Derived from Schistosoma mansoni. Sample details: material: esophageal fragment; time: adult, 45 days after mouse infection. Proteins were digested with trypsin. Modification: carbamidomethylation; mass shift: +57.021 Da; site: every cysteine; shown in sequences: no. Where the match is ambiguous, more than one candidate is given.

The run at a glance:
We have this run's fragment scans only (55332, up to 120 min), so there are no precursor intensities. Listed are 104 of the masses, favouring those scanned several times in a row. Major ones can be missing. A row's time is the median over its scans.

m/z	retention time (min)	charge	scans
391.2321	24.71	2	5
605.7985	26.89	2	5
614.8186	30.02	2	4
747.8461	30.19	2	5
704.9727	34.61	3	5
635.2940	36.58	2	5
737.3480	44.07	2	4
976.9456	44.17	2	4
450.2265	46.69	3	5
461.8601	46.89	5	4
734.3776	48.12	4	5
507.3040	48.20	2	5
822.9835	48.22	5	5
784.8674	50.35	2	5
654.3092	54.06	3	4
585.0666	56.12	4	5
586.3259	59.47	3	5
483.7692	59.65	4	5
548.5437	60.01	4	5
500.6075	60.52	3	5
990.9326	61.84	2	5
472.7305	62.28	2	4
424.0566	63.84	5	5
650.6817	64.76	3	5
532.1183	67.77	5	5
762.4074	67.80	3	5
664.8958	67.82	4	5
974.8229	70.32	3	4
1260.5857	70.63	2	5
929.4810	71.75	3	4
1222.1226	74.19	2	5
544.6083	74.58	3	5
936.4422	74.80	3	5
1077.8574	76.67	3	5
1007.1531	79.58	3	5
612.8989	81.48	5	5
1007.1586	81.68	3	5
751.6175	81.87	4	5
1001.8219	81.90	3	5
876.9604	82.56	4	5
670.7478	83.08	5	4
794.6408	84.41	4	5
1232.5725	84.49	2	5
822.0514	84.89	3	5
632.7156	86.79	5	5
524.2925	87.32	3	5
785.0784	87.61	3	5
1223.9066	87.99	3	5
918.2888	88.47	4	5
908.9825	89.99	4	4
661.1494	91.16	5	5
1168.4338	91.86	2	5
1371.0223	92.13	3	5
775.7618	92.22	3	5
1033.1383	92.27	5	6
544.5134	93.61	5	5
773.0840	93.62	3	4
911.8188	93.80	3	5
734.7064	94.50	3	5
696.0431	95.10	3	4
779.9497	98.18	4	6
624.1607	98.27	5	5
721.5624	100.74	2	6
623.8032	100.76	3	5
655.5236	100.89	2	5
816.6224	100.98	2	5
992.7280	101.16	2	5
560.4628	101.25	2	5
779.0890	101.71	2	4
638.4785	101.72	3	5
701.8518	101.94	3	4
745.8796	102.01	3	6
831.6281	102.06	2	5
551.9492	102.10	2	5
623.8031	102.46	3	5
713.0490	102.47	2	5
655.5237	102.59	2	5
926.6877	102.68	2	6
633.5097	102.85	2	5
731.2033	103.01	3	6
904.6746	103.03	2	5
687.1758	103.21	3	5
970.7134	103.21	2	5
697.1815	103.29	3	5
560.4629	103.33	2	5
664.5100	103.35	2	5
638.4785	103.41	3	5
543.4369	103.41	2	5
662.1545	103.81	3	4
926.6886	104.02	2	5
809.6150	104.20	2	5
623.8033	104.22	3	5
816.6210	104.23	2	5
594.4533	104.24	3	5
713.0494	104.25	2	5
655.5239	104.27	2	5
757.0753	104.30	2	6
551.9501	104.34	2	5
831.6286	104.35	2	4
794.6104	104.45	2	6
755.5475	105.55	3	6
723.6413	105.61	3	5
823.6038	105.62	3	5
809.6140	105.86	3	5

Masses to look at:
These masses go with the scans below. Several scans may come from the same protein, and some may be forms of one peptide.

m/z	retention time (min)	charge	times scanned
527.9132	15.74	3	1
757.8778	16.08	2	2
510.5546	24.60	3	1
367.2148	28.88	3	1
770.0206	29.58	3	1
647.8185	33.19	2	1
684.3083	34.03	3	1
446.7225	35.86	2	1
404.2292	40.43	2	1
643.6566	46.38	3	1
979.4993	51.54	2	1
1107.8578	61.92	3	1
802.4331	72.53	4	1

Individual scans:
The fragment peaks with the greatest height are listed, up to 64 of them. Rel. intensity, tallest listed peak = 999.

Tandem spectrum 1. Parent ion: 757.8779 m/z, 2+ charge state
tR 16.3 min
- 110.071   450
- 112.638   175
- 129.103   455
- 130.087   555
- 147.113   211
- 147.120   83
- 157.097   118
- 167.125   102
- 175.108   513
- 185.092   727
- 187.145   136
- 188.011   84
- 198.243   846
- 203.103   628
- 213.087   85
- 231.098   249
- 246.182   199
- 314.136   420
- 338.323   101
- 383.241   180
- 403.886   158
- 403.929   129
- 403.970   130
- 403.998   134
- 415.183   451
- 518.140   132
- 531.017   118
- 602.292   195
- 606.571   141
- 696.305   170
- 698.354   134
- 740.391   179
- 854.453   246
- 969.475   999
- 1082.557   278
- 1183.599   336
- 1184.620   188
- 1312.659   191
Assignments: 147.113 = y1 +K; 1183.599 = y10; 1312.659 = y11 +E; 203.103 = b2 +TT; 602.292 = b5 +ERN; 129.103 = y1-H2O; 130.087 = y1-NH3; 698.354 = y12-H2O++; 185.092 = b2-H2O; 314.136 = b3-H2O; 175.108 = a2
Proposed peptides:
  TTERNKTSSSEFK | 75%
From: E3 ubiquitin-protein ligase (A0A3Q0KSY1), if the peptide is right

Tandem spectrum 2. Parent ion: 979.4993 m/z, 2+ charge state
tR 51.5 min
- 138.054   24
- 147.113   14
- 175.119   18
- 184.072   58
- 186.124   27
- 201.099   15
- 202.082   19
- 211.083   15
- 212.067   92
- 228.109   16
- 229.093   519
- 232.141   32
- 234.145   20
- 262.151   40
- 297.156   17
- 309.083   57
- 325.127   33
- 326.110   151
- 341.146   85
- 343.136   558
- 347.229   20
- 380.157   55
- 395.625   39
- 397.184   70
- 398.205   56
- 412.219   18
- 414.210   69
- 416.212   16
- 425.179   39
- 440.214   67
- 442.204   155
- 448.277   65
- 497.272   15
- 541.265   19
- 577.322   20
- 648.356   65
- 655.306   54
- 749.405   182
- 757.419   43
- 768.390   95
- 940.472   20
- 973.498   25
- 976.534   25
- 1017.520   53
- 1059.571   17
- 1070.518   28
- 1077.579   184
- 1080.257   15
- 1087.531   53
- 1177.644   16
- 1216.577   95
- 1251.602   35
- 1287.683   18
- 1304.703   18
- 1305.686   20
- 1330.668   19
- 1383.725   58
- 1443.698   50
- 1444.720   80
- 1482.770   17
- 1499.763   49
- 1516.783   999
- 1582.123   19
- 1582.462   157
Assignments: 147.113 = y1 +K; 234.145 = y2 +S; 347.229 = y3 +L; 448.277 = y4 +T; 577.322 = y5 +E; 648.356 = y6 +A; 749.405 = y7 +T; 976.534 = y9 +NI; 1077.579 = y10 +T; 1304.703 = y12 +QV; 1516.783 = y14 +PD; 229.093 = b2 +NN; 343.136 = b3 +N; 442.204 = b4 +V; 1059.571 = y10-H2O; 1287.683 = y12-NH3; 1499.763 = y14-NH3; 211.083 = b2-H2O; 212.067 = b2-NH3; 325.127 = b3-H2O; 326.110 = b3-NH3; 425.179 = b4-NH3; 201.099 = a2; 414.210 = a4; 341.146 = internal-PDQ; 440.214 = internal-VPDQ; 541.265 = internal-PDQVT; 655.306 = internal-PDQVTN
Proposed peptides:
  NNNVPDQVTNITAETLSK | 99%
From: Vigilin (A0A5K4FAU6)

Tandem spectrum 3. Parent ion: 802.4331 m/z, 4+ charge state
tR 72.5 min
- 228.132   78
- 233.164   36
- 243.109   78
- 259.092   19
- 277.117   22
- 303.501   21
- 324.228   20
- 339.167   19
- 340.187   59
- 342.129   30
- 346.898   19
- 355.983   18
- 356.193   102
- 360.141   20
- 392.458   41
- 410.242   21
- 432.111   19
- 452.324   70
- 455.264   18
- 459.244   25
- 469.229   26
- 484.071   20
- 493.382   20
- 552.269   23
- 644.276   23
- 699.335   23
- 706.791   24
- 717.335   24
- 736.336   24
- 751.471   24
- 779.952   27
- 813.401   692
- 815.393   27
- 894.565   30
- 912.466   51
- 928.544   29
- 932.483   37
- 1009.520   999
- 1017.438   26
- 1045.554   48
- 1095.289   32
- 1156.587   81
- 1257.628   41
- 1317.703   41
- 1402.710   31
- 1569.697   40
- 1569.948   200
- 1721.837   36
Assignments: 459.244 = y3 +FHR; 813.401 = y6 +PQE; 912.466 = y7 +V; 1009.520 = y8 +P; 1156.587 = y9 +F; 1257.628 = y10 +T; 228.132 = b2 +IN; 356.193 = b3 +Q; 455.264 = b4 +V; 339.167 = b3-NH3; 243.109 = internal-NQ; 259.092 = internal-EE; 277.117 = internal-FE; 324.228 = internal-PLL; 340.187 = internal-PIE; 342.129 = internal-EET-H2O; 360.141 = internal-EET; 452.324 = internal-IKPL; 469.229 = internal-PIEE
Proposed peptides:
  INQVFEEGIKPLLPIEETFPVPQEFHR | 90%
From: Vigilin (A0A5K4FAU6)

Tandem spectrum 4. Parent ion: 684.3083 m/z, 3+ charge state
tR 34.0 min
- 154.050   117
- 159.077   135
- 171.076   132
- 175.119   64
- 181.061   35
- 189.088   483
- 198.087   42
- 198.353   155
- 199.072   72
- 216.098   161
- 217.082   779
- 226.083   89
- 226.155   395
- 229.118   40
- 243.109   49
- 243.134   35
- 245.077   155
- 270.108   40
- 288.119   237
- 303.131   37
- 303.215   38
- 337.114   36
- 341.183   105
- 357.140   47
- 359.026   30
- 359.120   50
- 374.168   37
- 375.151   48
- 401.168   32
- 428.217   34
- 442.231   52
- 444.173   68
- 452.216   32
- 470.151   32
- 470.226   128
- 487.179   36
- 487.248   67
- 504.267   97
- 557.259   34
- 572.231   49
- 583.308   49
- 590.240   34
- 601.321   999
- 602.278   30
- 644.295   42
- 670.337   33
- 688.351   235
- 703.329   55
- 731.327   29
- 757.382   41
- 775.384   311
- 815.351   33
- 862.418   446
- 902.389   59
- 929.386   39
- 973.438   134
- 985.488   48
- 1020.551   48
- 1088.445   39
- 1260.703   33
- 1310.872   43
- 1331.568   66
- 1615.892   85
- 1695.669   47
Assignments: 504.267 = y4; 601.321 = y5 +P; 688.351 = y6 +S; 775.384 = y7 +S; 862.418 = y8 +S; 217.082 = b2 +SE; 288.119 = b3 +A; 375.151 = b4 +S; 590.240 = b6 +SQ; 703.329 = b7 +I; 243.134 = y2-H2O; 583.308 = y5-H2O; 670.337 = y6-H2O; 1331.568 = y12-NH3; 199.072 = b2-H2O; 270.108 = b3-H2O; 357.140 = b4-H2O; 444.173 = b5-H2O; 572.231 = b6-H2O; 929.386 = b9-H2O; 189.088 = a2; 159.077 = internal-AS; 198.087 = internal-SQ-H2O; 216.098 = internal-SQ; 226.155 = internal-PK; 229.118 = internal-ID; 243.109 = internal-NQ; 245.077 = internal-DE; 303.131 = internal-SSQ; 341.183 = internal-PKN[+0.9840]; 359.120 = internal-DEN; 374.168 = internal-ASSQ; 428.217 = internal-SPKN[+0.9840]; 470.226 = internal-PKN[+0.9840]E; 487.179 = internal-DENQ
Proposed peptides:
  SEASSQIDENQSSSPKN[+0.9840]EL | 98%
From: Endoplasmin (Q9NHY5)

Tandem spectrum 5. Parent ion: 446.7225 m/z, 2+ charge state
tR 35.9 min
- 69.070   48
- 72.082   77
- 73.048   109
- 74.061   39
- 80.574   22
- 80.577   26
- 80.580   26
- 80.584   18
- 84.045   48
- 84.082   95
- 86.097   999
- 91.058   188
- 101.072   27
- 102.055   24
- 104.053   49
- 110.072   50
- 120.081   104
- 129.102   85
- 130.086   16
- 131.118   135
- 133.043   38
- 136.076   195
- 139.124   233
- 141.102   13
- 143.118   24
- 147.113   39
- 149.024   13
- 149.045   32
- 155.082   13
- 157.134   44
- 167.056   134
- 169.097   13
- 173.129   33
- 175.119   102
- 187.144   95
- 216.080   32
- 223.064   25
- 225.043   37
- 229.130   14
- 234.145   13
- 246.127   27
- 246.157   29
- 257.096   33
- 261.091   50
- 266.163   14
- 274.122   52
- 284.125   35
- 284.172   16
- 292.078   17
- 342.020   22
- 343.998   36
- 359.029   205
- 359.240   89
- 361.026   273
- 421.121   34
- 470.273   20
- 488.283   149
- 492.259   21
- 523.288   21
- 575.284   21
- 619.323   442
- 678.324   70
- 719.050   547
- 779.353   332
Assignments: 175.119 = y1 +R; 246.157 = y2 +A; 359.240 = y3 +I; 488.283 = y4 +E; 619.323 = y5 +M; 779.353 = y6 +C; 274.122 = b2 +IC; 229.130 = y2-NH3; 470.273 = y4-H2O; 246.127 = a2; 421.121 = internal-CME; 84.045 = imm E-H2O; 86.097 = imm L/I; 102.055 = imm E; 104.053 = imm M; 133.043 = imm C(cam)
Proposed peptides:
  ICMEIAR | 99%
From: Vigilin (A0A5K4FAU6)

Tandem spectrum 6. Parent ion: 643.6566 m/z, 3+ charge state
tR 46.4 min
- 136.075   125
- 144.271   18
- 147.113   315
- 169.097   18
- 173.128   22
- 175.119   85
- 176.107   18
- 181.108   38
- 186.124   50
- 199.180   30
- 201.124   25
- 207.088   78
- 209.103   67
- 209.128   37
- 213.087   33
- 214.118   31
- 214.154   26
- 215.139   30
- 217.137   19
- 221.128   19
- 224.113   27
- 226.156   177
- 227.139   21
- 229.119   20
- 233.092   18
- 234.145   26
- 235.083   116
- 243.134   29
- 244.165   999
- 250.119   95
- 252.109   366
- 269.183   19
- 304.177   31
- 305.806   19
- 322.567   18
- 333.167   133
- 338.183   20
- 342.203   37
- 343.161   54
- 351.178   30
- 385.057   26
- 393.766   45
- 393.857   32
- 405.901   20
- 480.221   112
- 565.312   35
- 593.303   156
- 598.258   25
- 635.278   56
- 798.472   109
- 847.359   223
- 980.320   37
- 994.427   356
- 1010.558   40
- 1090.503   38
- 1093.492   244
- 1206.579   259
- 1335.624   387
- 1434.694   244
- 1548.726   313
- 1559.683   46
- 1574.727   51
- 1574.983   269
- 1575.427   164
Assignments: 147.113 = y1 +K; 244.165 = y2 +P; 252.109 = b2 +HN; 351.178 = b3 +V; 480.221 = b4 +E; 593.303 = b5 +L; 226.156 = y2-H2O; 227.139 = y2-NH3; 235.083 = b2-NH3; 333.167 = b3-H2O; 224.113 = a2; 565.312 = a5; 342.203 = internal-VEL; 343.161 = internal-NVE
Proposed peptides:
  HNVELVFPDRFESDPK | 90%
From: Vigilin (A0A5K4FAU6)

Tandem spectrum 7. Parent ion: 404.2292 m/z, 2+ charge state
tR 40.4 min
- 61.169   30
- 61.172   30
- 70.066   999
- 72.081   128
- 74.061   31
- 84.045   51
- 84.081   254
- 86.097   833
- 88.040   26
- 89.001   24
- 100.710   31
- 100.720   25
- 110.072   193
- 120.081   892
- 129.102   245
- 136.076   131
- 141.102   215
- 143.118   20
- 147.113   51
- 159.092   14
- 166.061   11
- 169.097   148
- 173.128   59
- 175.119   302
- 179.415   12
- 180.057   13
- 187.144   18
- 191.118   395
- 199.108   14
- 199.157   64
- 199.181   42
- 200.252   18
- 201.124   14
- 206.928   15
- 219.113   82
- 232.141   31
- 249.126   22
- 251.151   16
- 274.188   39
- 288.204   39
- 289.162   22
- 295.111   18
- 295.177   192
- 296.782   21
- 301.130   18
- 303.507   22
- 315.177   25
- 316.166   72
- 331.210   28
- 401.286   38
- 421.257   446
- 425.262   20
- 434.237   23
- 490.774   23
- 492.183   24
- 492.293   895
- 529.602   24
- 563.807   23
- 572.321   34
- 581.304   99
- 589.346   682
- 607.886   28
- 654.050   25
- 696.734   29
Assignments: 175.119 = y1 +R; 274.188 = y2 +V; 421.257 = y3 +F; 492.293 = y4 +A; 589.346 = y5 +P; 295.177 = y5++; 219.113 = b2 +FA; 316.166 = b3 +P; 572.321 = y5-NH3; 191.118 = a2; 141.102 = internal-AP-CO; 169.097 = internal-AP; 70.066 = imm P; 72.081 = imm V; 120.081 = imm F
Proposed peptides:
  FAPAFVR | 99%
From: Ribosome biogenesis regulatory protein (A0A5K4F957)

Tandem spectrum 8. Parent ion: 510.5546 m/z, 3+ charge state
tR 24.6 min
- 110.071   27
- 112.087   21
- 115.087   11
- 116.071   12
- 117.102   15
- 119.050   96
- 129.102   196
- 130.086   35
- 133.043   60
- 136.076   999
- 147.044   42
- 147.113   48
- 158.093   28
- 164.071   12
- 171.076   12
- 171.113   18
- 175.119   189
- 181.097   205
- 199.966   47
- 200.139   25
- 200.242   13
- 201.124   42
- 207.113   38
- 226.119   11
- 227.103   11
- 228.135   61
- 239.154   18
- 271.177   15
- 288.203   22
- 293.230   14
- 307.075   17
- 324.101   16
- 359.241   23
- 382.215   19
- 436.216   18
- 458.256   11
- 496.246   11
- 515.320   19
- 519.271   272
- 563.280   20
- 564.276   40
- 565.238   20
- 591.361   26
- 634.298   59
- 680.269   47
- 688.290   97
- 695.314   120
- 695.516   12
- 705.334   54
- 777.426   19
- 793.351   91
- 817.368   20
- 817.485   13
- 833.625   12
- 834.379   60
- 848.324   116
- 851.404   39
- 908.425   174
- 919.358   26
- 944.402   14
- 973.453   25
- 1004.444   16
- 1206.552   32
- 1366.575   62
Assignments: 175.119 = y1 +R; 288.203 = y2 +I; 359.241 = y3 +A; 519.271 = y4 +C; 634.298 = y5 +D; 705.334 = y6 +A; 834.379 = y7 +E; 1206.552 = y10 +TDR; 1366.575 = y11 +C; 324.101 = b2 +YC; 158.093 = y1-NH3; 271.177 = y2-NH3; 973.453 = y8-NH3; 112.087 = imm R-NH3; 133.043 = imm C(cam); 136.076 = imm Y
Proposed peptides:
  YCTDREADCAIR | 99%
From: Putative serine/arginine rich splicing factor (G4VBT2)

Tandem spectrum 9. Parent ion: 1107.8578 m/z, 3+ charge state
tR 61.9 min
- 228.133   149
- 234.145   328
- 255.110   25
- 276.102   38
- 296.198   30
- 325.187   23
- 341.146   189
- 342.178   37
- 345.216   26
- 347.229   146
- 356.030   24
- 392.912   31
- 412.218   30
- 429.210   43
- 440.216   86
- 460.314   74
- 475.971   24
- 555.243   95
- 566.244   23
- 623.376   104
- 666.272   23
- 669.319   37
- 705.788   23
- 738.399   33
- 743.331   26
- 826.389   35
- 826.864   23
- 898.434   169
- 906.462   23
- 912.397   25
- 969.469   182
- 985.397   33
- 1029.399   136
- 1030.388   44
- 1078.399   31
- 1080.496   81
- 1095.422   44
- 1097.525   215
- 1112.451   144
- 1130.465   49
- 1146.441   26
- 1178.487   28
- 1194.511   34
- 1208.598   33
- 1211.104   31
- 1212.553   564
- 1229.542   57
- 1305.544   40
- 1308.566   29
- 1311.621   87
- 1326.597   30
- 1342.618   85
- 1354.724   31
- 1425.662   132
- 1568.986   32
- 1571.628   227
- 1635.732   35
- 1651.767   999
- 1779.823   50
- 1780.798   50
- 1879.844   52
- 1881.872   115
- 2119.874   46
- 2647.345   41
Assignments: 234.145 = y2 +SK; 347.229 = y3 +I; 460.314 = y4 +L; 623.376 = y5 +Y; 738.399 = y6 +D; 898.434 = y7 +C; 969.469 = y8 +A; 1097.525 = y9 +Q; 1212.553 = y10 +D; 1311.621 = y11 +V; 1425.662 = y12 +N; 1651.767 = y14 +PE; 826.389 = y14++; 1779.823 = y16 +GA; 228.133 = b2 +NI; 342.178 = b3 +N; 429.210 = b4 +S; 743.331 = b7 +ANE; 1130.465 = b11; 1229.542 = b12 +V; 1342.618 = b13 +L; 1080.496 = y9-NH3; 1112.451 = b11-H2O; 1879.844 = b19-NH3; 341.146 = internal-PEN; 440.216 = internal-PENV; 555.243 = internal-PENVD
Proposed peptides:
  NINSANEDGNTVLVTGAPENVDQACDYLISK | 99%
From: Vigilin (A0A5K4FAU6)

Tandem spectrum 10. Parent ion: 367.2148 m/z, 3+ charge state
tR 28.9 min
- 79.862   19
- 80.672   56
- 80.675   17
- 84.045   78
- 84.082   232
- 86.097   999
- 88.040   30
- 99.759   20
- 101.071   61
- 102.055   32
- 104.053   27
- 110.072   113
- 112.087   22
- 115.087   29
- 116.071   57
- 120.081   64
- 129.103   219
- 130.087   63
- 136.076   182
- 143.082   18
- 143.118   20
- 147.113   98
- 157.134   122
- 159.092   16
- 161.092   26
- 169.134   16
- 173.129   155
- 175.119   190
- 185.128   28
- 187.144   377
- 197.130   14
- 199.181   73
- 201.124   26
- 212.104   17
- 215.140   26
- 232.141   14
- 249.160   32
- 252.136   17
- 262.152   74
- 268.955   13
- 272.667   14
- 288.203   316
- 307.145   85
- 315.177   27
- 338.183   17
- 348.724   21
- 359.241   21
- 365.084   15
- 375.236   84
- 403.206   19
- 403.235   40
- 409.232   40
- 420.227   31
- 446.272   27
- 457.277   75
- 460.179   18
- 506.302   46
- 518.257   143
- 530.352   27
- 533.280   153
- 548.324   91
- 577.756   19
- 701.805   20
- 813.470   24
Assignments: nothing assigned
Proposed peptides: no peptide assigned

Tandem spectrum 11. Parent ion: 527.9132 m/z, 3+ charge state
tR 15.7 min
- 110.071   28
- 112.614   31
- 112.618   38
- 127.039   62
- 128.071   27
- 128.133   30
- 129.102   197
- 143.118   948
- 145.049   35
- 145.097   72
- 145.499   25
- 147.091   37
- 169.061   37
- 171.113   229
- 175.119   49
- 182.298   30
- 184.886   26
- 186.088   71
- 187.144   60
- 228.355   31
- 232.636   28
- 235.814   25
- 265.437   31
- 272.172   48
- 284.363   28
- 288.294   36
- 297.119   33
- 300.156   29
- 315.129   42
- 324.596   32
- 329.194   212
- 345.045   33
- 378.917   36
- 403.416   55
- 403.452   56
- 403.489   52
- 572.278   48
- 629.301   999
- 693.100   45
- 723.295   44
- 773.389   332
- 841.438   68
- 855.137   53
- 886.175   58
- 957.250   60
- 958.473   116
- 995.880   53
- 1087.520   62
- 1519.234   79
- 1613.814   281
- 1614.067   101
Assignments: nothing assigned
Proposed peptides: unidentified

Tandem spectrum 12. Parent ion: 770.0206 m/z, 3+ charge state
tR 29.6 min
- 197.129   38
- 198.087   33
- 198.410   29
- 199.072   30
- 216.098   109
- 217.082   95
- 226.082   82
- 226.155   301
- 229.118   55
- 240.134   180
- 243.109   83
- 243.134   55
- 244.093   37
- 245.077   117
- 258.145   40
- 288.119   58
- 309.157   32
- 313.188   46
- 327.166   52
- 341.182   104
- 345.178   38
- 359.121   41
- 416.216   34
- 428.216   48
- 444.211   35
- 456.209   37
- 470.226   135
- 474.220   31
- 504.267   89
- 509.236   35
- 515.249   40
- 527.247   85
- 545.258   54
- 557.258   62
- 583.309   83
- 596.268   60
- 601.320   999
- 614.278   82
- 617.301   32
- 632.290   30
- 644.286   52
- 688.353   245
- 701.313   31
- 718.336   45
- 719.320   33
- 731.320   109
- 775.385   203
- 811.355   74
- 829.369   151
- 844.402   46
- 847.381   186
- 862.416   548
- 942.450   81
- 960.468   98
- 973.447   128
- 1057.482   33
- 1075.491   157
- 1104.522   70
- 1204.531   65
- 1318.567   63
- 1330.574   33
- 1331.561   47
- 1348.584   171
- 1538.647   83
Compared with scan 4, this peptide measures about 257.14 Da heavier. The peaks in common include that scan's y4, y5, y6, y7 and y8. Shifted by that mass: scan 4's b2 to 474.220 (b4 here), b3 to 545.258 (b5 here), b4 to 632.290 (b6 here), b6 to 847.381 (b8 here), b7 to 960.468 (b9 here).
Assignments: 504.267 = y4; 601.320 = y5 +P; 688.353 = y6 +S; 775.385 = y7 +S; 862.416 = y8 +S; 1104.522 = y10 +NQ; 1348.584 = y12 +DE; 258.145 = b2 +EK; 345.178 = b3 +S; 474.220 = b4 +E; 545.258 = b5 +A; 632.290 = b6 +S; 719.320 = b7 +S; 847.381 = b8 +Q; 960.468 = b9 +I; 1075.491 = b10 +D; 1204.531 = b11 +E; 1318.567 = b12 +N; 243.134 = y2-H2O; 583.309 = y5-H2O; 844.402 = y8-H2O; 973.447 = y9-NH3; 1330.574 = y12-H2O; 1331.561 = y12-NH3; 240.134 = b2-H2O; 327.166 = b3-H2O; 456.209 = b4-H2O; 527.247 = b5-H2O; 614.278 = b6-H2O; 701.313 = b7-H2O; 829.369 = b8-H2O; 942.450 = b9-H2O; 1057.482 = b10-H2O; 198.087 = internal-SQ-H2O; 199.072 = internal-SE-H2O; 216.098 = internal-SQ; 217.082 = internal-SE; 226.082 = internal-EN-H2O; 226.155 = internal-PK; 229.118 = internal-ID; 243.109 = internal-NQ; 244.093 = internal-EN; 245.077 = internal-DE; 288.119 = internal-SEA; 313.188 = internal-SPK; 341.182 = internal-PKN[+0.9840]; 359.121 = internal-DEN; 416.216 = internal-KSEA; 428.216 = internal-SPKN[+0.9840]; 444.211 = internal-SQID; 470.226 = internal-PKN[+0.9840]E
Proposed peptides:
  EKSEASSQIDENQSSSPKN[+0.9840]EL | 98%
From: Endoplasmin (Q9NHY5)

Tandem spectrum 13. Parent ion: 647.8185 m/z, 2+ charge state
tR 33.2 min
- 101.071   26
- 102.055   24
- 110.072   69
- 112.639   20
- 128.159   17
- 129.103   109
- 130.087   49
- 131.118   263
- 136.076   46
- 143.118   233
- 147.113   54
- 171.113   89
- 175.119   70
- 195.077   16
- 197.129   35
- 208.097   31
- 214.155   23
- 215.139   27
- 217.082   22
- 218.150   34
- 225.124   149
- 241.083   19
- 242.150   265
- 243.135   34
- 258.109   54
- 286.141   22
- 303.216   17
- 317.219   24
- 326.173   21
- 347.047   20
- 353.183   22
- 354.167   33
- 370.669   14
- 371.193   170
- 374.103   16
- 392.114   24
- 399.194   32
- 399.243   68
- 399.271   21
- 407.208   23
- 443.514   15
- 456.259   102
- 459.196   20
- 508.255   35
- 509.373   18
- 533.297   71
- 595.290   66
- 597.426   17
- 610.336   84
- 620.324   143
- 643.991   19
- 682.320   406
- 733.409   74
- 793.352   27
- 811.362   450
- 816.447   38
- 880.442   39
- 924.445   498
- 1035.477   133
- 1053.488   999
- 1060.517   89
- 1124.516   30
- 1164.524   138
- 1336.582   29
Assignments: 175.119 = y1 +R; 407.208 = y3 +MT; 508.255 = y4 +T; 595.290 = y5 +S; 682.320 = y6 +S; 811.362 = y7 +E; 924.445 = y8 +L; 1053.488 = y9 +E; 242.150 = b2 +LQ; 371.193 = b3 +E; 793.352 = y7-H2O; 1035.477 = y9-H2O; 1164.524 = y10-NH3; 225.124 = b2-NH3; 353.183 = b3-H2O; 354.167 = b3-NH3; 214.155 = a2; 215.139 = internal-EL-CO; 217.082 = internal-ES; 243.135 = internal-EL; 258.109 = internal-QE; 101.071 = imm Q; 102.055 = imm E
Proposed peptides:
  LQELESSTMTR | 99%
From: Vigilin (A0A5K4FAU6)

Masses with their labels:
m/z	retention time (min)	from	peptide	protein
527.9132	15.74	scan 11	unknown	-
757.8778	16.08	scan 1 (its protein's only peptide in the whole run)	TTERNKTSSSEFK (uncertain)	E3 ubiquitin-protein ligase (A0A3Q0KSY1), if the peptide is right (rests on one peptide)
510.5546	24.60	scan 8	YCTDREADCAIR	Putative serine/arginine rich splicing factor (G4VBT2)
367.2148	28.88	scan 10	unknown	-
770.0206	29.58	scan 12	EKSEASSQIDENQSSSPKN[+0.9840]EL	Endoplasmin (Q9NHY5)
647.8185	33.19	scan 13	LQELESSTMTR	Vigilin (A0A5K4FAU6)
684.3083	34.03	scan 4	SEASSQIDENQSSSPKN[+0.9840]EL	Endoplasmin (Q9NHY5)
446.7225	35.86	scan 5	ICMEIAR	Vigilin (A0A5K4FAU6)
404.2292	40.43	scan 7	FAPAFVR	Ribosome biogenesis regulatory protein (A0A5K4F957)
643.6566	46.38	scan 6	HNVELVFPDRFESDPK	Vigilin (A0A5K4FAU6)
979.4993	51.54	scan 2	NNNVPDQVTNITAETLSK	Vigilin (A0A5K4FAU6)
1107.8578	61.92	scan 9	NINSANEDGNTVLVTGAPENVDQACDYLISK	Vigilin (A0A5K4FAU6)
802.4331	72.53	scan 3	INQVFEEGIKPLLPIEETFPVPQEFHR	Vigilin (A0A5K4FAU6)

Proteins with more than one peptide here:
- Scans 2, 3, 5, 6, 9 and 13: 6 peptides of Vigilin (A0A5K4FAU6). These scans cover residues 75-81, 145-155, 752-767, 959-985, 1016-1033 and 1279-1309 of its 1331 residues.
- Scans 4 and 12: 2 peptides of Endoplasmin (Q9NHY5). These scans cover residues 776-796 of its 796 residues.